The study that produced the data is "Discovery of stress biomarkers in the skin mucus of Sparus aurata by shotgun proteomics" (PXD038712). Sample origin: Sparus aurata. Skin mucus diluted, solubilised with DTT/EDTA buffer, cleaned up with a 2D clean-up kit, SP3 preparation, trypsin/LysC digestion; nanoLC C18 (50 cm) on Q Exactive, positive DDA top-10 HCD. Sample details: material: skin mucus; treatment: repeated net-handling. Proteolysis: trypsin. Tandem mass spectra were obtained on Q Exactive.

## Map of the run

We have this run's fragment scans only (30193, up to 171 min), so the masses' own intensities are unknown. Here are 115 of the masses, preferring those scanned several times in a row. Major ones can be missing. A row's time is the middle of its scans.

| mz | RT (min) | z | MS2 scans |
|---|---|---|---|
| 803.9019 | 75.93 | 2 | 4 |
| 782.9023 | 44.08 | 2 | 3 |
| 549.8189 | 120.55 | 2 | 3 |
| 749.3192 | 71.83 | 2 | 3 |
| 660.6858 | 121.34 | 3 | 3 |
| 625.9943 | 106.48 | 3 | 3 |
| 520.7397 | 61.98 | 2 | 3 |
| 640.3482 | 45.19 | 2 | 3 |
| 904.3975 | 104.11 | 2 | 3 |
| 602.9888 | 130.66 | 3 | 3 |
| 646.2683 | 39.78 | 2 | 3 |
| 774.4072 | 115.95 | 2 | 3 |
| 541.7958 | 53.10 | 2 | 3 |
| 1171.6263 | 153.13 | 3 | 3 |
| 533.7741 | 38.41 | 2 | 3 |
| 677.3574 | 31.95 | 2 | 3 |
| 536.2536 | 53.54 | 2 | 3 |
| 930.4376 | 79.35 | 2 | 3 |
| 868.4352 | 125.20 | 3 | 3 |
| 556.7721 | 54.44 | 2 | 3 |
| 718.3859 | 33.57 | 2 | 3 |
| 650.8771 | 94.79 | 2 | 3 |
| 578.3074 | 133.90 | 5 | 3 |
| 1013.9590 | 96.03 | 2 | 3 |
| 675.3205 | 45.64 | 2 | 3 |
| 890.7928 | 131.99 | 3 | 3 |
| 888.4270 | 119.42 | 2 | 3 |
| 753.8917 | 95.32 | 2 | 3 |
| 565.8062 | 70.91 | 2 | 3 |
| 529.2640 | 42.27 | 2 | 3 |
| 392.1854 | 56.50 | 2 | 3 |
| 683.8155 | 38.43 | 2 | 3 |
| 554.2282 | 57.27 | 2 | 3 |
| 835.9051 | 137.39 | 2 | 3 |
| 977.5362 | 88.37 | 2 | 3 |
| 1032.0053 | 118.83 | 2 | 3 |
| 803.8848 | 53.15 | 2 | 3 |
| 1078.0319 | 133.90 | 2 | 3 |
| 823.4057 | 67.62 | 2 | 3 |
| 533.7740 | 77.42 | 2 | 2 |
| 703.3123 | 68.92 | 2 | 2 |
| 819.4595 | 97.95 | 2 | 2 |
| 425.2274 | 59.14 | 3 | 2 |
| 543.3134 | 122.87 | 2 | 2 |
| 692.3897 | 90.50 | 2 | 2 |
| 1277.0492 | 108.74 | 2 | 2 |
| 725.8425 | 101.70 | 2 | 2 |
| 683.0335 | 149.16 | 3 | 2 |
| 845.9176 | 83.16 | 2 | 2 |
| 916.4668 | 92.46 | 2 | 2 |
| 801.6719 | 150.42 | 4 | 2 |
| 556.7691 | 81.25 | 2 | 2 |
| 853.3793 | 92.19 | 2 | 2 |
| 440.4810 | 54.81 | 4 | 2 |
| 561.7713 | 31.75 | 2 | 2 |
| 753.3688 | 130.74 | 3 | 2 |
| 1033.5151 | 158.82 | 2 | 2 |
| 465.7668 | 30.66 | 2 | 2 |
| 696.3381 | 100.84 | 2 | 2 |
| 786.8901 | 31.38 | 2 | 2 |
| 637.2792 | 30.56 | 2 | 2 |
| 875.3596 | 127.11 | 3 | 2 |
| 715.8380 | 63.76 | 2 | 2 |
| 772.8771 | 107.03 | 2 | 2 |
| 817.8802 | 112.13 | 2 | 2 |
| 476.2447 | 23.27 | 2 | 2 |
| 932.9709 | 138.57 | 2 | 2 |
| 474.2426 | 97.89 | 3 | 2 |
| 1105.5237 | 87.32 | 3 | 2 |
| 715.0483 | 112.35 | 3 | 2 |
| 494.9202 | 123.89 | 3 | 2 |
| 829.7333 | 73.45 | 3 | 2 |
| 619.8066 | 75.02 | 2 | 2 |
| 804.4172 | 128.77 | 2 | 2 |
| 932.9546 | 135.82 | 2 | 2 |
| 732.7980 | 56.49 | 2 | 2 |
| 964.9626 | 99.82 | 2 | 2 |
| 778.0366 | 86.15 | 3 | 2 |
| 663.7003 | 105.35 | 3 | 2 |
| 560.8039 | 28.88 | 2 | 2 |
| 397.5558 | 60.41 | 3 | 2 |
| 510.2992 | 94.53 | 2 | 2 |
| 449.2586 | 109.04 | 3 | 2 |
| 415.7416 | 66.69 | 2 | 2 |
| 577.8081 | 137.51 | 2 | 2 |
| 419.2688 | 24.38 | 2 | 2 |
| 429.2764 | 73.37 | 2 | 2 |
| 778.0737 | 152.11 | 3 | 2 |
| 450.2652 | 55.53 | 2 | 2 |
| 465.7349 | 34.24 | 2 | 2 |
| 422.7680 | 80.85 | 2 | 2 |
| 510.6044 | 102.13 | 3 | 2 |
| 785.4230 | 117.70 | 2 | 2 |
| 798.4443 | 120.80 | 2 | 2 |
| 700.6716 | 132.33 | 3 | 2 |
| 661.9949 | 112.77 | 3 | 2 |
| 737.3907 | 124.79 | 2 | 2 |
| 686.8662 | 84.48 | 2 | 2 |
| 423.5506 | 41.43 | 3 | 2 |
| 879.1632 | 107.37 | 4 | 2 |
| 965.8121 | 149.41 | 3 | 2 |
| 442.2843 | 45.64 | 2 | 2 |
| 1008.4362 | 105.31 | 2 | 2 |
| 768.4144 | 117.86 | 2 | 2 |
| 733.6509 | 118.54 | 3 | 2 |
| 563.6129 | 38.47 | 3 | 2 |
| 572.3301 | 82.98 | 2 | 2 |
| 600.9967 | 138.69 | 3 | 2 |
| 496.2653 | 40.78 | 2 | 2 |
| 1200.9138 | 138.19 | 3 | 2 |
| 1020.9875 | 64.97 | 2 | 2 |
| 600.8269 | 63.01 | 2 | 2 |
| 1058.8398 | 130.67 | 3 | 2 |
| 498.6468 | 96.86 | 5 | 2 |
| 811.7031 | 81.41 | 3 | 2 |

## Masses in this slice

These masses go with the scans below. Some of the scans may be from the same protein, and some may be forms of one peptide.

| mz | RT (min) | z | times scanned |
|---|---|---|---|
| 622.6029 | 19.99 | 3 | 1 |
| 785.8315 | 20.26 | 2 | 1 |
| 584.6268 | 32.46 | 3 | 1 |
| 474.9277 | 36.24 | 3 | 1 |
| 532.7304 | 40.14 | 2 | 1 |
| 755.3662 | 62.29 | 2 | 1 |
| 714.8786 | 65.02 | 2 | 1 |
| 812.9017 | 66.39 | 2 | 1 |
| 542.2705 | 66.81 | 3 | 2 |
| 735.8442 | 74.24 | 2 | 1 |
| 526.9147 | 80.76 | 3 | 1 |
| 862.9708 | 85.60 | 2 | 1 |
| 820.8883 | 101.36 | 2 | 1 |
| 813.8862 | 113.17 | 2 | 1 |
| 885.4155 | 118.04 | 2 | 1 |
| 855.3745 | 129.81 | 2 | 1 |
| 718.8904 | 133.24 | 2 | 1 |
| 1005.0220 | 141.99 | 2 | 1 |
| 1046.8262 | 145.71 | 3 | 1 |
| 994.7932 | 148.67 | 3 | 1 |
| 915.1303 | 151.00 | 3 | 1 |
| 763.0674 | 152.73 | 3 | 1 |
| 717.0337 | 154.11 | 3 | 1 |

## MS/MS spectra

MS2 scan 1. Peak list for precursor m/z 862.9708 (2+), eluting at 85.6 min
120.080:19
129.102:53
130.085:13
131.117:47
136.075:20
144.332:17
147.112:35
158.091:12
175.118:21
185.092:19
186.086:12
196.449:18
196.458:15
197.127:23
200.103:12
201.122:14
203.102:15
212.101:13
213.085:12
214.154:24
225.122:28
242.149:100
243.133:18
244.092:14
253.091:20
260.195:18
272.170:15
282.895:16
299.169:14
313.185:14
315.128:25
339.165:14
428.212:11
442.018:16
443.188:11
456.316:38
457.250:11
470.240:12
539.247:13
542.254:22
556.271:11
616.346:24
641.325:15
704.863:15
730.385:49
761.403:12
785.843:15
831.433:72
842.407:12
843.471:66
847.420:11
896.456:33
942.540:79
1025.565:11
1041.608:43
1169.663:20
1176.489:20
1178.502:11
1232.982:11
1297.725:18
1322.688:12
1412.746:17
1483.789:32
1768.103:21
Top candidate: LQADQQVVINC[Carbamidomethyl]PVLK
Match probability: 0.99
From: Vasodilator stimulated phosphoprotein a (VASP, A0A671TTK8)
Explained peaks: 147.112 = y1, 260.195 = y2, 456.316 = y4, 616.346 = y5, 730.385 = y6, 843.471 = y7, 942.540 = y8, 1041.608 = y9, 1169.663 = y10, 1297.725 = y11, 1412.746 = y12, 1483.789 = y13, 242.149 = b2, 313.185 = b3, 428.212 = b4, 556.271 = b5, 129.102 = y1-H2O, 130.085 = y1-NH3, 225.122 = b2-NH3, 539.247 = b5-NH3, 214.154 = a2, 197.127 = internal PV, 200.103 = internal QA, 244.092 = internal DQ, 315.128 = internal QAD, 443.188 = internal QADQ, 470.240 = internal C[Carbamidomethyl]PVL

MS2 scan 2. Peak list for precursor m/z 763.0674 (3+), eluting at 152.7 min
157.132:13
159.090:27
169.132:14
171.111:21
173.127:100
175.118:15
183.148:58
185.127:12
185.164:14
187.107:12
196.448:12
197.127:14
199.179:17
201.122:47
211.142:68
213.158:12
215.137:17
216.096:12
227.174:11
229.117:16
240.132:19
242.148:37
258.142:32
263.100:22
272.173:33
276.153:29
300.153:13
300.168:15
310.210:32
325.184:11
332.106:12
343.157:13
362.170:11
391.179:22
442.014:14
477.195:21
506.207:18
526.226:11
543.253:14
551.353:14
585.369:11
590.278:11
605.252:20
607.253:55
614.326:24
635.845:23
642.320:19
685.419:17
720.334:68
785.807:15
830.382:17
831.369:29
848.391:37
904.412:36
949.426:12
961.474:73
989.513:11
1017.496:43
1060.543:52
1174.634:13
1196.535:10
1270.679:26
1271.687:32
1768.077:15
Top candidate: WLQDVFDIPLVIQLTDDEK
Match probability: 0.99
From: Tryptophan--tRNA ligase, cytoplasmic (WARS1, A0A671TUI4)
Explained peaks: 276.153 = y2, 391.179 = y3, 506.207 = y4, 607.253 = y5, 720.334 = y6, 848.391 = y7, 961.474 = y8, 1060.543 = y9, 1270.679 = y11, 635.845 = y11++, 300.168 = b2, 543.253 = b4, 642.320 = b5, 904.412 = b7, 1017.496 = b8, 258.142 = y2-H2O, 830.382 = y7-H2O, 831.369 = y7-NH3, 526.226 = b4-NH3, 272.173 = a2, 614.326 = a5, 183.148 = internal IP-CO, 185.164 = internal LV-CO, 197.127 = internal LT-H2O, 201.122 = internal DI-CO, 211.142 = internal IP, 213.158 = internal LV, 215.137 = internal LT, 229.117 = internal DI, 242.148 = internal LQ, 263.100 = internal FD, 310.210 = internal PLV, 332.106 = internal TDD, 343.157 = internal QDV, 362.170 = internal DVF, 477.195 = internal DVFD, 551.353 = internal PLVIQ, 159.090 = imm W, 1271.687 = y11 13C

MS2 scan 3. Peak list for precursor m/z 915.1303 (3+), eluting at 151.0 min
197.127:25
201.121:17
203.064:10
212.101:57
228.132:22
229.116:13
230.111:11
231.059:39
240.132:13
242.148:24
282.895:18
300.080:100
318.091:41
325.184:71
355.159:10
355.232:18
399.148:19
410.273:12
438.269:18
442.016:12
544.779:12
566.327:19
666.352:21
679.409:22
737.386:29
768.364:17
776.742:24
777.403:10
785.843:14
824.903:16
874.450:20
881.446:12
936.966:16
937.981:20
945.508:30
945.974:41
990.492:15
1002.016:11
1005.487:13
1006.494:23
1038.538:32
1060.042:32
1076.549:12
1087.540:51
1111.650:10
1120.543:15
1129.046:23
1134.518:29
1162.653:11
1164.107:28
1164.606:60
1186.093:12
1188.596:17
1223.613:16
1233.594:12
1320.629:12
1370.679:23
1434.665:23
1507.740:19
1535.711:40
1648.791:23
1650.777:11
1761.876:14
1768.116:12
Top candidate: DDSVPNLIQLITNSVEMHAYTVQR
Match probability: 0.99
From: AP-1 complex subunit gamma (AP1G1, A0A671XXD9)
Explained peaks: 666.352 = y5, 737.386 = y6, 874.450 = y7, 1005.487 = y8, 1134.518 = y9, 1233.594 = y10, 1320.629 = y11, 1434.665 = y12, 1535.711 = y13, 768.364 = y13++, 1648.791 = y14, 824.903 = y14++, 1761.876 = y15, 881.446 = y15++, 1002.016 = y17++, 1164.107 = y20++, 231.059 = b2, 318.091 = b3, 936.966 = y16-NH3++, 300.080 = b3-H2O, 399.148 = b4-H2O, 203.064 = a2, 325.184 = internal PNL, 355.232 = internal LIQ, 438.269 = internal PNLI, 566.327 = internal PNLIQ, 679.409 = internal PNLIQL, 1164.606 = y20++ 13C

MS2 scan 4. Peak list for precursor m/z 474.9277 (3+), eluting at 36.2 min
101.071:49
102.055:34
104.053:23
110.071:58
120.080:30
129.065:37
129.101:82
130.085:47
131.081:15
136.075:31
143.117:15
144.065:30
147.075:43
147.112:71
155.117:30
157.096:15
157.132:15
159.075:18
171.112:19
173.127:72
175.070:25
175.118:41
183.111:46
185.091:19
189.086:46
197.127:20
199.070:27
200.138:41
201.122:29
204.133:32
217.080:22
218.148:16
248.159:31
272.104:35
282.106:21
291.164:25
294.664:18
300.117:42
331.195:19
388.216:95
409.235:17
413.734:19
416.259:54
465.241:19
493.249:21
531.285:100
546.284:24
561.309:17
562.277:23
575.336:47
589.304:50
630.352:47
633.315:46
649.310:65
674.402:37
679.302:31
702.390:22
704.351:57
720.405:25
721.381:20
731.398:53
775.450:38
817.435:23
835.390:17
Top candidate: QVQHILASASPSGK
Match probability: 0.99
From: Protein transport protein Sec31A (SEC31B, A0A671XY19)
Explained peaks: 147.112 = y1, 204.133 = y2, 291.164 = y3, 388.216 = y4, 546.284 = y6, 633.315 = y7, 704.351 = y8, 817.435 = y9, 493.249 = b4, 129.101 = y1-H2O, 130.085 = y1-NH3, 589.304 = b5-NH3, 294.664 = b5-H2O++, 702.390 = b6-NH3, 101.071 = a1, 200.138 = a2, 110.071 = imm H

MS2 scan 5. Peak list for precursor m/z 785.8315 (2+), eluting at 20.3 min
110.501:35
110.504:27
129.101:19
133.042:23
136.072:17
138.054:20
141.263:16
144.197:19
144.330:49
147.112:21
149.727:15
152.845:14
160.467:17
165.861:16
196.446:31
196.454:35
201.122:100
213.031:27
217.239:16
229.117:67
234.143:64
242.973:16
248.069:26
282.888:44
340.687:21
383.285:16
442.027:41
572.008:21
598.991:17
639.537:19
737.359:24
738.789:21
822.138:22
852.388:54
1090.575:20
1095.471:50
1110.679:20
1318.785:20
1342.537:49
Top candidate: VESC[Carbamidomethyl]NEDTDSSISK
Match probability: 0.90
From: Vasodilator stimulated phosphoprotein a (VASP, A0A671TTK8)
Explained peaks: 147.112 = y1, 234.143 = y2, 737.359 = y7, 852.388 = y8, 1095.471 = y10, 1342.537 = y12, 229.117 = b2, 129.101 = y1-H2O, 201.122 = a2, 133.042 = imm C(cam)

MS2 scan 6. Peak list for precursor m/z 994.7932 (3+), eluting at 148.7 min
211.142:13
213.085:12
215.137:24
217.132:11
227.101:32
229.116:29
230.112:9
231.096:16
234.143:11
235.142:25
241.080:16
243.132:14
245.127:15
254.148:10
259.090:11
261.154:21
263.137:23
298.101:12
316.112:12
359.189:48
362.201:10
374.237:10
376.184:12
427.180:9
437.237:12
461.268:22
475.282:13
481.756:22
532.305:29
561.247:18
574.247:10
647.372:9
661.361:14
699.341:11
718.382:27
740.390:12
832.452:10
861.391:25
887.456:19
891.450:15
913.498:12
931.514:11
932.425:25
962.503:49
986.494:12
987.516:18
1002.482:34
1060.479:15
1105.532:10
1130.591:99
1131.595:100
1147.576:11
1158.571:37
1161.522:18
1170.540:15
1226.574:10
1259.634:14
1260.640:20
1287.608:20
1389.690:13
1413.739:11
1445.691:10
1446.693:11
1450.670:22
Top candidate: ELPEPLMTFGLYDEWTQASNVSDPDK
Match probability: 0.90
From: Rho GTPase-activating protein 17 (arhgap17b, A0A671YHQ2)
Explained peaks: 359.189 = y3, 561.247 = y5, 861.391 = y8, 932.425 = y9, 1060.479 = y10, 1161.522 = y11, 243.132 = b2, 215.137 = a2

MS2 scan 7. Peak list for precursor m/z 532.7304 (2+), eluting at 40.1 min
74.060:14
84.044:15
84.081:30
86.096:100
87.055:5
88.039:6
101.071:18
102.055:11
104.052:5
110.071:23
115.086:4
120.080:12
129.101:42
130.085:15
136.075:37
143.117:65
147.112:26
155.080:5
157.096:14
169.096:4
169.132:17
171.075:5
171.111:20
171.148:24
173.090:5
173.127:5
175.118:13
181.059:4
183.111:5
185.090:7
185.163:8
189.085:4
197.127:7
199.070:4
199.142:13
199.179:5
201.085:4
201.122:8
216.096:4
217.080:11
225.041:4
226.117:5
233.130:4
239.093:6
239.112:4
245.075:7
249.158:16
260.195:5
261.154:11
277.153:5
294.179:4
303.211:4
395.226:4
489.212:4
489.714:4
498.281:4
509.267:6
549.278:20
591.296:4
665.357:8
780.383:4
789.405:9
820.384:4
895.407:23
Top candidate: DEMDEALNK
Match probability: 0.25
From: Rho GTPase-activating protein 17 (arhgap17b, A0A671YHQ2), if the peptide is right
Explained peaks: 147.112 = y1, 261.154 = y2, 820.384 = y7, 245.075 = b2, 129.101 = y1-H2O, 130.085 = y1-NH3, 88.039 = a1, 217.080 = a2, 84.044 = imm E-H2O, 84.081 = imm K-NH3, 86.096 = imm L/I, 87.055 = imm N, 102.055 = imm E, 104.052 = imm M

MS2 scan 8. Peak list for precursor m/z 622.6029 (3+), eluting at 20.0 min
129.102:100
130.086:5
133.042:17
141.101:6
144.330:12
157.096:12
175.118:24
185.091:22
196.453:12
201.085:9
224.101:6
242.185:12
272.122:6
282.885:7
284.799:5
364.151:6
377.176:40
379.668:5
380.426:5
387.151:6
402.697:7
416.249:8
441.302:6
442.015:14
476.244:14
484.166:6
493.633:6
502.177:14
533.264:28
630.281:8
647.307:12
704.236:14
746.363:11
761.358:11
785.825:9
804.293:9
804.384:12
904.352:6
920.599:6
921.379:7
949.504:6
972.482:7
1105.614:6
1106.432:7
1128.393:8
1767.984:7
Top candidate: LKPSSDDSDC[Carbamidomethyl]NNGVSDR
Match probability: 0.98
From: Zinc finger protein 346 (ZNF346, A0A671XG34)
Explained peaks: 175.118 = y1, 377.176 = y3, 476.244 = y4, 533.264 = y5, 647.307 = y6, 921.379 = y8, 242.185 = b2, 630.281 = y6-NH3, 904.352 = y8-NH3, 804.293 = y15-NH3++, 272.122 = internal PSS, 387.151 = internal PSSD, 502.177 = internal PSSDD, 133.042 = imm C(cam)

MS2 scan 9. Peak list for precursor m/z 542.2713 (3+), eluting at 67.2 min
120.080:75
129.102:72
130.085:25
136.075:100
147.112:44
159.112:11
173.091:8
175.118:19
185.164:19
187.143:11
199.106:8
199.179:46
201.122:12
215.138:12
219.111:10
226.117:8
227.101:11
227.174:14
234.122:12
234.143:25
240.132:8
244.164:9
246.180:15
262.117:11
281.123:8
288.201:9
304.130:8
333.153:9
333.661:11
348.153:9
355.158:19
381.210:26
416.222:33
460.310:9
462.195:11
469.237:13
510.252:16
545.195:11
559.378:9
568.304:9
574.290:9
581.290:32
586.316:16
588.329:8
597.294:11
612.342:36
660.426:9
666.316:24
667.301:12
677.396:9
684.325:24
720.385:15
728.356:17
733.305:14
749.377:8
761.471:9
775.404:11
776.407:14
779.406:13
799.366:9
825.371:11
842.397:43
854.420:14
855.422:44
Top candidate: KNPEQSVNFAEFSK
Match probability: 0.99
From: High mobility group protein B2 (hmgb2b, A0A671UKL0)
Explained peaks: 147.112 = y1, 234.143 = y2, 381.210 = y3, 510.252 = y4, 581.290 = y5, 728.356 = y6, 842.397 = y7, 469.237 = b4, 597.294 = b5, 684.325 = b6, 129.102 = y1-H2O, 130.085 = y1-NH3, 825.371 = y7-NH3, 226.117 = b2-NH3, 666.316 = b6-H2O, 667.301 = b6-NH3, 333.661 = b6-H2O++, 333.153 = internal NFA, 348.153 = internal FAE, 355.158 = internal PEQ, 462.195 = internal NFAE, 120.080 = imm F

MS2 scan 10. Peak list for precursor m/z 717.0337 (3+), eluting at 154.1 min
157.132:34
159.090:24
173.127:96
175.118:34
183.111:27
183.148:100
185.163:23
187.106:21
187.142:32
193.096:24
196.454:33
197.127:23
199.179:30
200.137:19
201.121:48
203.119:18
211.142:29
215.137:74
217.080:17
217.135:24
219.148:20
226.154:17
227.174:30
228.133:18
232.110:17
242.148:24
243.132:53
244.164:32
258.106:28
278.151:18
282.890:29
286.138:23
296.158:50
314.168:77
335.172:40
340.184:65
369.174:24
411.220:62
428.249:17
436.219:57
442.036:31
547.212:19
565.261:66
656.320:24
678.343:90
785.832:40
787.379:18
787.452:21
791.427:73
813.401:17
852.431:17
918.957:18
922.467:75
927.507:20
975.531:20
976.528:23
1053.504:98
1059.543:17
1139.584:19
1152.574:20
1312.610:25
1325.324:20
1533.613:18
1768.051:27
Top candidate: EIALPIEAC[Carbamidomethyl]VMMLLETGMK
Match probability: 0.90
Competing matches: EIALPLEAC[Carbamidomethyl]VMMLLETGMK (prob. 0.05)
The sequence fits with Ile and with Leu.
From: Rho GTPase-activating protein 17 (arhgap17b, A0A671YHQ2)
Explained peaks for the leading candidate: 278.151 = y2, 335.172 = y3, 436.219 = y4, 565.261 = y5, 678.343 = y6, 791.427 = y7, 922.467 = y8, 1053.504 = y9, 1152.574 = y10, 1312.610 = y11, 243.132 = b2, 314.168 = b3, 296.158 = b3-H2O, 215.137 = a2, 340.184 = internal PIE, 411.220 = internal PIEA

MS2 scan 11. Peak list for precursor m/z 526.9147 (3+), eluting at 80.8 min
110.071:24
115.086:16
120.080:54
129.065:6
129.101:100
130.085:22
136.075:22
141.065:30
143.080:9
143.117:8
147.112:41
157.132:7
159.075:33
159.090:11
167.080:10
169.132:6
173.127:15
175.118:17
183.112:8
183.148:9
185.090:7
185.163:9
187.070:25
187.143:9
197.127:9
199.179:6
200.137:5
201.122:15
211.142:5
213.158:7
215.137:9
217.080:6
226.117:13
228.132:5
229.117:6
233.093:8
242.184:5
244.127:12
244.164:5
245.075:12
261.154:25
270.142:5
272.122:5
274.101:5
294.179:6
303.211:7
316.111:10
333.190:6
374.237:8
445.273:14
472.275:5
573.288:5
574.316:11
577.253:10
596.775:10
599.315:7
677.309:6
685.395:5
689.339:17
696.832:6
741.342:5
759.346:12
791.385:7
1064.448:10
Top candidate: ADSLKDEMDEALNK
Match probability: 0.99
From: Rho GTPase-activating protein 17 (arhgap17b, A0A671YHQ2)
Explained peaks: 147.112 = y1, 261.154 = y2, 374.237 = y3, 445.273 = y4, 574.316 = y5, 689.339 = y6, 1064.448 = y9, 596.775 = y10++, 696.832 = y12++, 187.070 = b2, 274.101 = b3, 759.346 = b7, 129.101 = y1-H2O, 130.085 = y1-NH3, 244.127 = y2-NH3, 741.342 = b7-H2O, 159.075 = a2, 316.111 = internal DEA

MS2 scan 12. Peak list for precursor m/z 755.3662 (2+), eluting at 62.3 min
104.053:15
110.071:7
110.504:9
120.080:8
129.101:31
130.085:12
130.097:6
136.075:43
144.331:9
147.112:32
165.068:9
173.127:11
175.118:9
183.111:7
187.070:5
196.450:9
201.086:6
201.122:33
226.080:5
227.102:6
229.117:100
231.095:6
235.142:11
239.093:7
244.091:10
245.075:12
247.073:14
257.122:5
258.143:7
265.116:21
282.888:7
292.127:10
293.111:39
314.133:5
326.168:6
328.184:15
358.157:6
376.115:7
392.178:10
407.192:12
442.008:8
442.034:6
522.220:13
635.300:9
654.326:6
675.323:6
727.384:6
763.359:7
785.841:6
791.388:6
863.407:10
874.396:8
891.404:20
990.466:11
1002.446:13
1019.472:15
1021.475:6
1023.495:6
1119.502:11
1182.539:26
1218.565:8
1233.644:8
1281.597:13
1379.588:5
Top candidate: VEVYQQQIDMEK
Match probability: 0.99
From: Microtubule actin crosslinking factor 1 (MACF1, A0A671XAV2)
Explained peaks: 147.112 = y1, 407.192 = y3, 522.220 = y4, 635.300 = y5, 763.359 = y6, 1019.472 = y8, 1182.539 = y9, 1281.597 = y10, 229.117 = b2, 328.184 = b3, 129.101 = y1-H2O, 130.085 = y1-NH3, 258.143 = y2-H2O, 874.396 = y7-NH3, 1002.446 = y8-NH3, 201.122 = a2, 257.122 = internal QQ, 292.127 = internal YQ, 392.178 = internal EVY, 104.053 = imm M, 136.075 = imm Y
Looks chimeric with: MDENSAMDEEVIK (2+), giving 247.073 = b2, 376.115 = b3, 863.407 = y7, 1021.475 = y9, 1379.588 = y12

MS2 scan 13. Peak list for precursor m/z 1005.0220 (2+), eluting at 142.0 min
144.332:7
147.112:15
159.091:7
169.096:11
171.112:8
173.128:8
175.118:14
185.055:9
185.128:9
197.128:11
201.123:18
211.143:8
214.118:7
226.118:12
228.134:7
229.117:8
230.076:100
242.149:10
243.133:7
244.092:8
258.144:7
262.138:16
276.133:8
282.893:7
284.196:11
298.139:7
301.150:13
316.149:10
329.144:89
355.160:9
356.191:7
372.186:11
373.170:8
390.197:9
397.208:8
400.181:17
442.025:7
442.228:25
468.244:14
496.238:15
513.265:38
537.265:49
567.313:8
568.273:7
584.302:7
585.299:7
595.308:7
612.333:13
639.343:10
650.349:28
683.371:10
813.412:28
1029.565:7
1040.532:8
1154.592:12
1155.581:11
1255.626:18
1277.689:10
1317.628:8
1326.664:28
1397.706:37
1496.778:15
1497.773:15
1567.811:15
Top candidate: DNVIAVAATNNLYIFQDK
Match probability: 0.99
From: a variant or close relative of Serine/threonine-protein phosphatase 2A 55 kDa regulatory subunit B (ppp2r2ab, A0A671Z094)
Explained peaks: 147.112 = y1, 262.138 = y2, 390.197 = y3, 537.265 = y4, 650.349 = y5, 813.412 = y6, 1040.532 = y8, 1255.626 = y10, 1326.664 = y11, 1397.706 = y12, 1496.778 = y13, 1567.811 = y14, 230.076 = b2, 329.144 = b3, 442.228 = b4, 513.265 = b5, 612.333 = b6, 683.371 = b7, 372.186 = y3-H2O, 373.170 = y3-NH3, 496.238 = b5-NH3, 595.308 = b6-NH3, 301.150 = a3, 171.112 = internal AV, 185.128 = internal IA, 214.118 = internal NV, 228.134 = internal NL, 242.149 = internal AVA, 244.092 = internal QD, 276.133 = internal FQ, 284.196 = internal VIA, 1497.773 = y13 13C

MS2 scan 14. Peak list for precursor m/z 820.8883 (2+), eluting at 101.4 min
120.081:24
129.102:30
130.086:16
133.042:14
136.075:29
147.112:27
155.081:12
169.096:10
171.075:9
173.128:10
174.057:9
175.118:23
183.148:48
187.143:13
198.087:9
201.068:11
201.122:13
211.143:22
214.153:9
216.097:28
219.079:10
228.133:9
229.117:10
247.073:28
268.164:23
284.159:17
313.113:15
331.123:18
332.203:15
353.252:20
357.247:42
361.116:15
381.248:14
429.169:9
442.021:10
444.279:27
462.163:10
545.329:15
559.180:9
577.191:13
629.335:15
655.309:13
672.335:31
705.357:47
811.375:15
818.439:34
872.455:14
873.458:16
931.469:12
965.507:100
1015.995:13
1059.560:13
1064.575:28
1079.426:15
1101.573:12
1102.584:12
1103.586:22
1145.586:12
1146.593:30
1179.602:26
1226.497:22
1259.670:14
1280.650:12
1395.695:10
Top candidate: MDNTDVFIC[Carbamidomethyl]TSPIK
Match probability: 0.99
From: 5',3'-nucleotidase, mitochondrial (NT5M, A0A671YBN6)
Explained peaks: 147.112 = y1, 357.247 = y3, 444.279 = y4, 545.329 = y5, 705.357 = y6, 818.439 = y7, 965.507 = y8, 1064.575 = y9, 1179.602 = y10, 1280.650 = y11, 247.073 = b2, 361.116 = b3, 462.163 = b4, 577.191 = b5, 129.102 = y1-H2O, 130.086 = y1-NH3, 559.180 = b5-H2O, 219.079 = a2, 183.148 = internal PI-CO, 198.087 = internal NT-H2O, 211.143 = internal PI, 216.097 = internal NT, 313.113 = internal DNT-H2O, 331.123 = internal DNT, 120.081 = imm F, 133.042 = imm C(cam)

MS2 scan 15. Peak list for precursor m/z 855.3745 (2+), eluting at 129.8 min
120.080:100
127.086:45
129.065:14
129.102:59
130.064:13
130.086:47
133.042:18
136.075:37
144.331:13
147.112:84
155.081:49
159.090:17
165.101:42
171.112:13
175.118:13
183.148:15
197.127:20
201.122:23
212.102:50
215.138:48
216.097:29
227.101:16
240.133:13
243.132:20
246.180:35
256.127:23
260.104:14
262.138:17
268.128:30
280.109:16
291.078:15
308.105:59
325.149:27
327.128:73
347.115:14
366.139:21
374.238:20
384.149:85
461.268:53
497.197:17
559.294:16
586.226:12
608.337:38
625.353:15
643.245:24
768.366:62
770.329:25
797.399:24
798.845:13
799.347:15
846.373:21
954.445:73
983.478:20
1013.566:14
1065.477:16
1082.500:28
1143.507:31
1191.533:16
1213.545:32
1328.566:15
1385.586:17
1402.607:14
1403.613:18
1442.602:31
Top candidate: [Acetyl]-AGPGGDMQWC[Carbamidomethyl]FSQVK
Match probability: 0.99
From: Serine/threonine-protein phosphatase 2A 55 kDa regulatory subunit B (ppp2r2ab, A0A671Z094)
Explained peaks: 147.112 = y1, 246.180 = y2, 374.238 = y3, 461.268 = y4, 608.337 = y5, 768.366 = y6, 954.445 = y7, 1082.500 = y8, 1213.545 = y9, 1328.566 = y10, 1385.586 = y11, 1442.602 = y12, 770.329 = y13++, 798.845 = y14++, 268.128 = b3, 325.149 = b4, 497.197 = b6, 129.102 = y1-H2O, 130.086 = y1-NH3, 1065.477 = y8-NH3, 240.133 = a3, 127.086 = internal GP-CO, 155.081 = internal GP, 212.102 = internal GPG, 216.097 = internal SQ, 260.104 = internal MQ, 280.109 = internal C[Carbamidomethyl]F-CO, 308.105 = internal C[Carbamidomethyl]F, 327.128 = internal PGGD, 347.115 = internal WC[Carbamidomethyl], 586.226 = internal PGGDMQ, 120.080 = imm F, 133.042 = imm C(cam), 159.090 = imm W, 799.347 = y14++ 13C

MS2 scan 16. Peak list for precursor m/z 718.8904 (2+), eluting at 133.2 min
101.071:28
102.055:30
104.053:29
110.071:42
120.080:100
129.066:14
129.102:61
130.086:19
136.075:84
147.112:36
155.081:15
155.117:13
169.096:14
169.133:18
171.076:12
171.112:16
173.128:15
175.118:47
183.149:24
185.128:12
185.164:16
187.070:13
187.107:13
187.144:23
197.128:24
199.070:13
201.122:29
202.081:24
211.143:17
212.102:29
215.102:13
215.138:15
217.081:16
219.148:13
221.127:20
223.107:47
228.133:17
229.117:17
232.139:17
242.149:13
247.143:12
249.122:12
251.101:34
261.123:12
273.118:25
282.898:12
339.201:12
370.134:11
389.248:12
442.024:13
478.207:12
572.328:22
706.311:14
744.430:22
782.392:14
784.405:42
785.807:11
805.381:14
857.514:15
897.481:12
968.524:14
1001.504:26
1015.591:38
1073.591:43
Top candidate: SYLSELQNITLR
Match probability: 0.99
From: Microtubule actin crosslinking factor 1 (MACF1, A0A671XAV2)
Explained peaks: 175.118 = y1, 389.248 = y3, 744.430 = y6, 857.514 = y7, 1073.591 = y9, 251.101 = b2, 223.107 = a2, 101.071 = imm Q, 102.055 = imm E, 136.075 = imm Y

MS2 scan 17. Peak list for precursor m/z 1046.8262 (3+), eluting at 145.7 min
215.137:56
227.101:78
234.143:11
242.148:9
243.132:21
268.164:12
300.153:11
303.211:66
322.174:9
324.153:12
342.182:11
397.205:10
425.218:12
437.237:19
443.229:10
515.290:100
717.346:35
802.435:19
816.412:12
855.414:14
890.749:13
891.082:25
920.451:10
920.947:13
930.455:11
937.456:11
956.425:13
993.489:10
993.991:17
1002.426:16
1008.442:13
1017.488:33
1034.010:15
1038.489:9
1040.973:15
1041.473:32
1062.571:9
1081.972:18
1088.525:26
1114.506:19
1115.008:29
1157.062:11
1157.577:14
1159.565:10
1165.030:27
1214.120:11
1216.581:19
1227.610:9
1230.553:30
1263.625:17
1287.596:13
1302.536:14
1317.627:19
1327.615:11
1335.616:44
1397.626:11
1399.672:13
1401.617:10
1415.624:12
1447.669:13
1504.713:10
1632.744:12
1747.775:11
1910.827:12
Compared with scan 6, this peptide measures about 156.10 Da heavier. The peaks in common include scan 6's b2. Moved by the same mass: that scan's y3 to 515.290 (y4 here), y5 to 717.346 (y6 here), y8 to 1017.488 (y9 here), y9 to 1088.525 (y10 here), y10 to 1216.581 (y11 here).
Top candidate: ELPEPLMTFGLYDEWTQASNVSDPDKR
Match probability: 0.99
From: Rho GTPase-activating protein 17 (arhgap17b, A0A671YHQ2)
Explained peaks: 303.211 = y2, 515.290 = y4, 717.346 = y6, 816.412 = y7, 930.455 = y8, 1017.488 = y9, 1088.525 = y10, 1216.581 = y11, 1317.627 = y12, 1632.744 = y14, 1747.775 = y15, 1910.827 = y16, 1040.973 = y18++, 1114.506 = y19++, 1165.030 = y20++, 1230.553 = y21++, 1335.616 = y23++, 243.132 = b2, 322.174 = b3-H2O, 215.137 = a2, 227.101 = internal PE, 324.153 = internal PEP, 342.182 = internal PLM, 437.237 = internal LPEP, 443.229 = internal PLMT, 1041.473 = y18++ 13C, 1115.008 = y19++ 13C

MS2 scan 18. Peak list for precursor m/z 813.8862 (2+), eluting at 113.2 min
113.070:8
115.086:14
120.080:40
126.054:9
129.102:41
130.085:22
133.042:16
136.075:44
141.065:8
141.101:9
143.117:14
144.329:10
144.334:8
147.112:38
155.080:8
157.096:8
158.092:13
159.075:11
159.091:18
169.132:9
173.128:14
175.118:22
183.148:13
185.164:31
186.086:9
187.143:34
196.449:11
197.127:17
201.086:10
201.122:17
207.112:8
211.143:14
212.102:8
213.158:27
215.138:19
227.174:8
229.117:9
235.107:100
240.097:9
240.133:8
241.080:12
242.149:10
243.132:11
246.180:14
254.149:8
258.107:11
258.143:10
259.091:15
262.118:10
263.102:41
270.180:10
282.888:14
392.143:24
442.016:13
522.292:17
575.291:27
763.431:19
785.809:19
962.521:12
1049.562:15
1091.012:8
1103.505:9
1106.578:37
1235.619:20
Top candidate: DFEEGSAQLQEFVK
Match probability: 0.99
From: Regulation of nuclear pre-mRNA domain-containing protein 2 (A0A671UHP9)
Explained peaks: 147.112 = y1, 246.180 = y2, 522.292 = y4, 763.431 = y6, 962.521 = y8, 1049.562 = y9, 1106.578 = y10, 1235.619 = y11, 263.102 = b2, 392.143 = b3, 129.102 = y1-H2O, 130.085 = y1-NH3, 235.107 = a2, 120.080 = imm F

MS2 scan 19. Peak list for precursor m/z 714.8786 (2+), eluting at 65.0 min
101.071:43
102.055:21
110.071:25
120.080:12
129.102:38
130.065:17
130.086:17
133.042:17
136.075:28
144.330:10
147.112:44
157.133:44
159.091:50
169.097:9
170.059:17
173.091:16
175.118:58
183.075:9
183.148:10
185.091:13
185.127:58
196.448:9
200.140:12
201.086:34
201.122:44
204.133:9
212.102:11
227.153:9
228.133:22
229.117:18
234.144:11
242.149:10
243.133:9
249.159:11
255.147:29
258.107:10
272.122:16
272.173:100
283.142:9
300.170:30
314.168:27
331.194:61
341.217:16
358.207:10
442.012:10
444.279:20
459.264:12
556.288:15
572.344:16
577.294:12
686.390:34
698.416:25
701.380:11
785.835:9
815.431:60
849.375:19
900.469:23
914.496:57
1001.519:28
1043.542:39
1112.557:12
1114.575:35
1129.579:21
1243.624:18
Top candidate: WLQTAQEQLPSK
Match probability: 0.99
From: Microtubule actin crosslinking factor 1 (MACF1, A0A671XAV2)
Explained peaks: 147.112 = y1, 234.144 = y2, 331.194 = y3, 444.279 = y4, 572.344 = y5, 701.380 = y6, 900.469 = y8, 1001.519 = y9, 1129.579 = y10, 300.170 = b2, 129.102 = y1-H2O, 130.086 = y1-NH3, 314.168 = y3-NH3, 1112.557 = y10-NH3, 556.288 = y10-H2O++, 272.173 = a2, 101.071 = imm Q, 102.055 = imm E, 159.091 = imm W

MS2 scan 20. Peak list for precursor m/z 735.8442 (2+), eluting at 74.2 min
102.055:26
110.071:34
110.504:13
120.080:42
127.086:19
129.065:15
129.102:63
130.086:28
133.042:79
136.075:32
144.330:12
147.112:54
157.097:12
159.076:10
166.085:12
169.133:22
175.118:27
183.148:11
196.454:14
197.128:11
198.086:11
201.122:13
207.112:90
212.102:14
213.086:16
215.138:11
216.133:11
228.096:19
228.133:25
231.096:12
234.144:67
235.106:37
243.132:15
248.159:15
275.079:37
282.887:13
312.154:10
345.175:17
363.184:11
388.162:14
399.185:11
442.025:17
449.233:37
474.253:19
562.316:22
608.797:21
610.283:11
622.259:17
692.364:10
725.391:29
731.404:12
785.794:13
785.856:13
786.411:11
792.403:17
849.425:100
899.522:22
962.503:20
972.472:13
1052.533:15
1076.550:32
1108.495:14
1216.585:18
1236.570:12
Top candidate: SFC[Carbamidomethyl]NLGTELSQSK
Match probability: 0.90
From: Microtubule actin crosslinking factor 1 (MACF1, A0A671XAV2)
Explained peaks: 147.112 = y1, 234.144 = y2, 449.233 = y4, 562.316 = y5, 792.403 = y7, 849.425 = y8, 962.503 = y9, 1076.550 = y10, 1236.570 = y11, 235.106 = b2, 622.259 = b5, 129.102 = y1-H2O, 130.086 = y1-NH3, 216.133 = y2-H2O, 345.175 = y3-NH3, 610.283 = y11-NH3++, 207.112 = a2, 159.076 = internal GT, 201.122 = internal LS, 213.086 = internal TE-H2O, 215.138 = internal EL-CO, 228.133 = internal NL, 231.096 = internal TE, 243.132 = internal EL, 275.079 = internal C[Carbamidomethyl]N, 388.162 = internal C[Carbamidomethyl]NL, 102.055 = imm E, 120.080 = imm F, 133.042 = imm C(cam)

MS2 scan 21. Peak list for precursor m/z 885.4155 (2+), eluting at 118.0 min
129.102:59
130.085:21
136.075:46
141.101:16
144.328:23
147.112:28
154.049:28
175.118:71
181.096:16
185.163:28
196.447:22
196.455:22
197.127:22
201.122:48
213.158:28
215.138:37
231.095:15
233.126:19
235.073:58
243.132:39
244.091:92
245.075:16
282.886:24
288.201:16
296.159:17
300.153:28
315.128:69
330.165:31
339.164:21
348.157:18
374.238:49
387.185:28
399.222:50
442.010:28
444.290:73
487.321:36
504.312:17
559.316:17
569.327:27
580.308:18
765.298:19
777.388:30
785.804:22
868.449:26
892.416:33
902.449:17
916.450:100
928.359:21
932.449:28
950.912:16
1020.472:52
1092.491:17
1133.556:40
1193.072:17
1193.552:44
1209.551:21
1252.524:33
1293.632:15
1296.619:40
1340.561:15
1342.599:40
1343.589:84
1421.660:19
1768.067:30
Top candidate: ELAC[Carbamidomethyl]YLQDC[Carbamidomethyl]ESLIR
Match probability: 0.99
From: Microtubule actin crosslinking factor 1 (MACF1, A0A671XAV2)
Explained peaks: 175.118 = y1, 288.201 = y2, 777.388 = y6, 892.416 = y7, 1020.472 = y8, 1133.556 = y9, 1296.619 = y10, 243.132 = b2, 296.159 = b3-H2O, 215.138 = a2, 330.165 = internal ESL, 136.075 = imm Y

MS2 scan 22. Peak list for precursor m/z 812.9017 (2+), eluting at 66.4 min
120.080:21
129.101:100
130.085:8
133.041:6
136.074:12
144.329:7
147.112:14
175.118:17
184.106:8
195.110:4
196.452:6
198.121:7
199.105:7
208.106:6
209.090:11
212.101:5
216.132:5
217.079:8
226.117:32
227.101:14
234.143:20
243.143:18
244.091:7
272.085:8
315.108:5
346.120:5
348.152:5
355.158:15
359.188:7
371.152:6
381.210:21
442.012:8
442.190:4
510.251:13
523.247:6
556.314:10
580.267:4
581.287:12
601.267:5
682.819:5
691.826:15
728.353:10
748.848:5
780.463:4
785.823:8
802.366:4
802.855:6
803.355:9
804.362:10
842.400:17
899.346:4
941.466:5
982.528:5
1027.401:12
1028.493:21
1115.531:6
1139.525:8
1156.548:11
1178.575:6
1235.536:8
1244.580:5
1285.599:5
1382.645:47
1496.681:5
The same neutral mass as scan 9, in a different charge state. The peaks in common include scan 9's y1, y2, y3, y4, y5, y6 and y7.
Top candidate: KNPEQSVNFAEFSK
Match probability: 0.99
From: High mobility group protein B2 (hmgb2b, A0A671UKL0)
Explained peaks: 147.112 = y1, 234.143 = y2, 381.210 = y3, 510.251 = y4, 581.287 = y5, 728.353 = y6, 842.400 = y7, 941.466 = y8, 1028.493 = y9, 1156.548 = y10, 1285.599 = y11, 1382.645 = y12, 691.826 = y12++, 1496.681 = y13, 748.848 = y13++, 243.143 = b2, 1115.531 = b10, 1244.580 = b11, 129.101 = y1-H2O, 130.085 = y1-NH3, 216.132 = y2-H2O, 1139.525 = y10-NH3, 682.819 = y12-H2O++, 226.117 = b2-NH3, 580.267 = b5-NH3, 184.106 = internal NP-CO, 199.105 = internal PE-CO, 209.090 = internal PE-H2O, 212.101 = internal NP, 227.101 = internal PE, 348.152 = internal FAE, 355.158 = internal PEQ, 442.190 = internal PEQS, 120.080 = imm F

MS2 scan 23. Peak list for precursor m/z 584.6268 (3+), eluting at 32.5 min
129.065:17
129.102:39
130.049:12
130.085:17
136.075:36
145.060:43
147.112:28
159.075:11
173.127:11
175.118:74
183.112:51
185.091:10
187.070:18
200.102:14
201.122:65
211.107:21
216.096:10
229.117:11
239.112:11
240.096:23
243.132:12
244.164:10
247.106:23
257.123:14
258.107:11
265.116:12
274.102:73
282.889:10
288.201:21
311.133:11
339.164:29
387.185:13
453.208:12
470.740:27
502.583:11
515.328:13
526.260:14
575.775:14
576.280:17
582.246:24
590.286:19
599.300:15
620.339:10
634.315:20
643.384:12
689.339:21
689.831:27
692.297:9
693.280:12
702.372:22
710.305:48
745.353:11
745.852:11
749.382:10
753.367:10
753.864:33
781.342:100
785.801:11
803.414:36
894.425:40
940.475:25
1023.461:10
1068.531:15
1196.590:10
Top candidate: EVQQAQQHC[Carbamidomethyl]QNLLR
Match probability: 0.99
From: Microtubule actin crosslinking factor 1 (MACF1, A0A671XAV2)
Explained peaks: 175.118 = y1, 288.201 = y2, 515.328 = y4, 643.384 = y5, 803.414 = y6, 940.475 = y7, 470.740 = y7++, 1068.531 = y8, 1196.590 = y9, 634.315 = y10++, 229.117 = b2, 526.260 = y8-NH3++, 590.286 = y9-NH3++, 689.831 = y11-NH3++, 753.864 = y12-NH3++, 211.107 = b2-H2O, 339.164 = b3-H2O, 201.122 = a2
Looks chimeric with: SGELAQEYDR (2+), giving 145.060 = b2, 274.102 = b3, 387.185 = b4, 453.208 = y3, 582.246 = y4, 710.305 = y5, 781.342 = y6, 894.425 = y7, 1023.461 = y8

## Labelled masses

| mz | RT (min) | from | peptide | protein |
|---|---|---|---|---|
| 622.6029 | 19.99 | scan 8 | LKPSSDDSDC[Carbamidomethyl]NNGVSDR | ZNF346 |
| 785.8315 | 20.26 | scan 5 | VESC[Carbamidomethyl]NEDTDSSISK | VASP |
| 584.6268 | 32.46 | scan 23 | EVQQAQQHC[Carbamidomethyl]QNLLR | MACF1 |
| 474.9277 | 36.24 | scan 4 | QVQHILASASPSGK | SEC31B |
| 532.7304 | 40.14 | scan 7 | DEMDEALNK (only a guess) | arhgap17b, if the peptide is right |
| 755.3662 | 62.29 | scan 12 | VEVYQQQIDMEK | MACF1 |
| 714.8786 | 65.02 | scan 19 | WLQTAQEQLPSK | MACF1 |
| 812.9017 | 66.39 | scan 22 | KNPEQSVNFAEFSK | hmgb2b |
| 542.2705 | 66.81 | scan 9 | KNPEQSVNFAEFSK | hmgb2b |
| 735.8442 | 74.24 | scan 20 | SFC[Carbamidomethyl]NLGTELSQSK | MACF1 |
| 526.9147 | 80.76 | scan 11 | ADSLKDEMDEALNK | arhgap17b |
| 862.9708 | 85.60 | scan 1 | LQADQQVVINC[Carbamidomethyl]PVLK | VASP |
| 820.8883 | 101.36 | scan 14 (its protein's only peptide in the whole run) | MDNTDVFIC[Carbamidomethyl]TSPIK | NT5M (rests on one peptide) |
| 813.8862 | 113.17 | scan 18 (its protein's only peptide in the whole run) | DFEEGSAQLQEFVK | Regulation of nuclear pre-mRNA domain-containing protein 2 (A0A671UHP9) (rests on one peptide) |
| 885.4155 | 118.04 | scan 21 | ELAC[Carbamidomethyl]YLQDC[Carbamidomethyl]ESLIR | MACF1 |
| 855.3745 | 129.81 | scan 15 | [Acetyl]-AGPGGDMQWC[Carbamidomethyl]FSQVK | ppp2r2ab |
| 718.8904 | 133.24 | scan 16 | SYLSELQNITLR | MACF1 |
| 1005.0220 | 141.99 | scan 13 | DNVIAVAATNNLYIFQDK | a variant or close relative of ppp2r2ab |
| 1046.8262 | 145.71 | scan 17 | ELPEPLMTFGLYDEWTQASNVSDPDKR | arhgap17b |
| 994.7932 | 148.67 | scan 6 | ELPEPLMTFGLYDEWTQASNVSDPDK | arhgap17b |
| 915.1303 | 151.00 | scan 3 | DDSVPNLIQLITNSVEMHAYTVQR | AP1G1 |
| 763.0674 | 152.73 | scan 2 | WLQDVFDIPLVIQLTDDEK | WARS1 |
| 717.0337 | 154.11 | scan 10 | EIALPIEAC[Carbamidomethyl]VMMLLETGMK | arhgap17b |

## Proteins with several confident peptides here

- Scans 1 and 5: 2 peptides of Vasodilator stimulated phosphoprotein a (VASP, A0A671TTK8). These scans cover residues 54-68 and 280-293 of its 396 residues.
- Scans 6, 10, 11 and 17: 4 peptides of Rho GTPase-activating protein 17 (arhgap17b, A0A671YHQ2). These scans cover residues 171-184, 262-280 and 328-354 of its 810 residues. Scan 7 may belong here too.
- Scans 12, 16, 19, 20, 21 and 23: 6 peptides of Microtubule actin crosslinking factor 1 (MACF1, A0A671XAV2). These scans cover residues 383-396, 941-954, 968-979, 2105-2117, 2170-2181 and 4076-4087 of its 5338 residues.
- Scans 13 and 15: 2 peptides of Serine/threonine-protein phosphatase 2A 55 kDa regulatory subunit B (ppp2r2ab, A0A671Z094) or of its close relatives.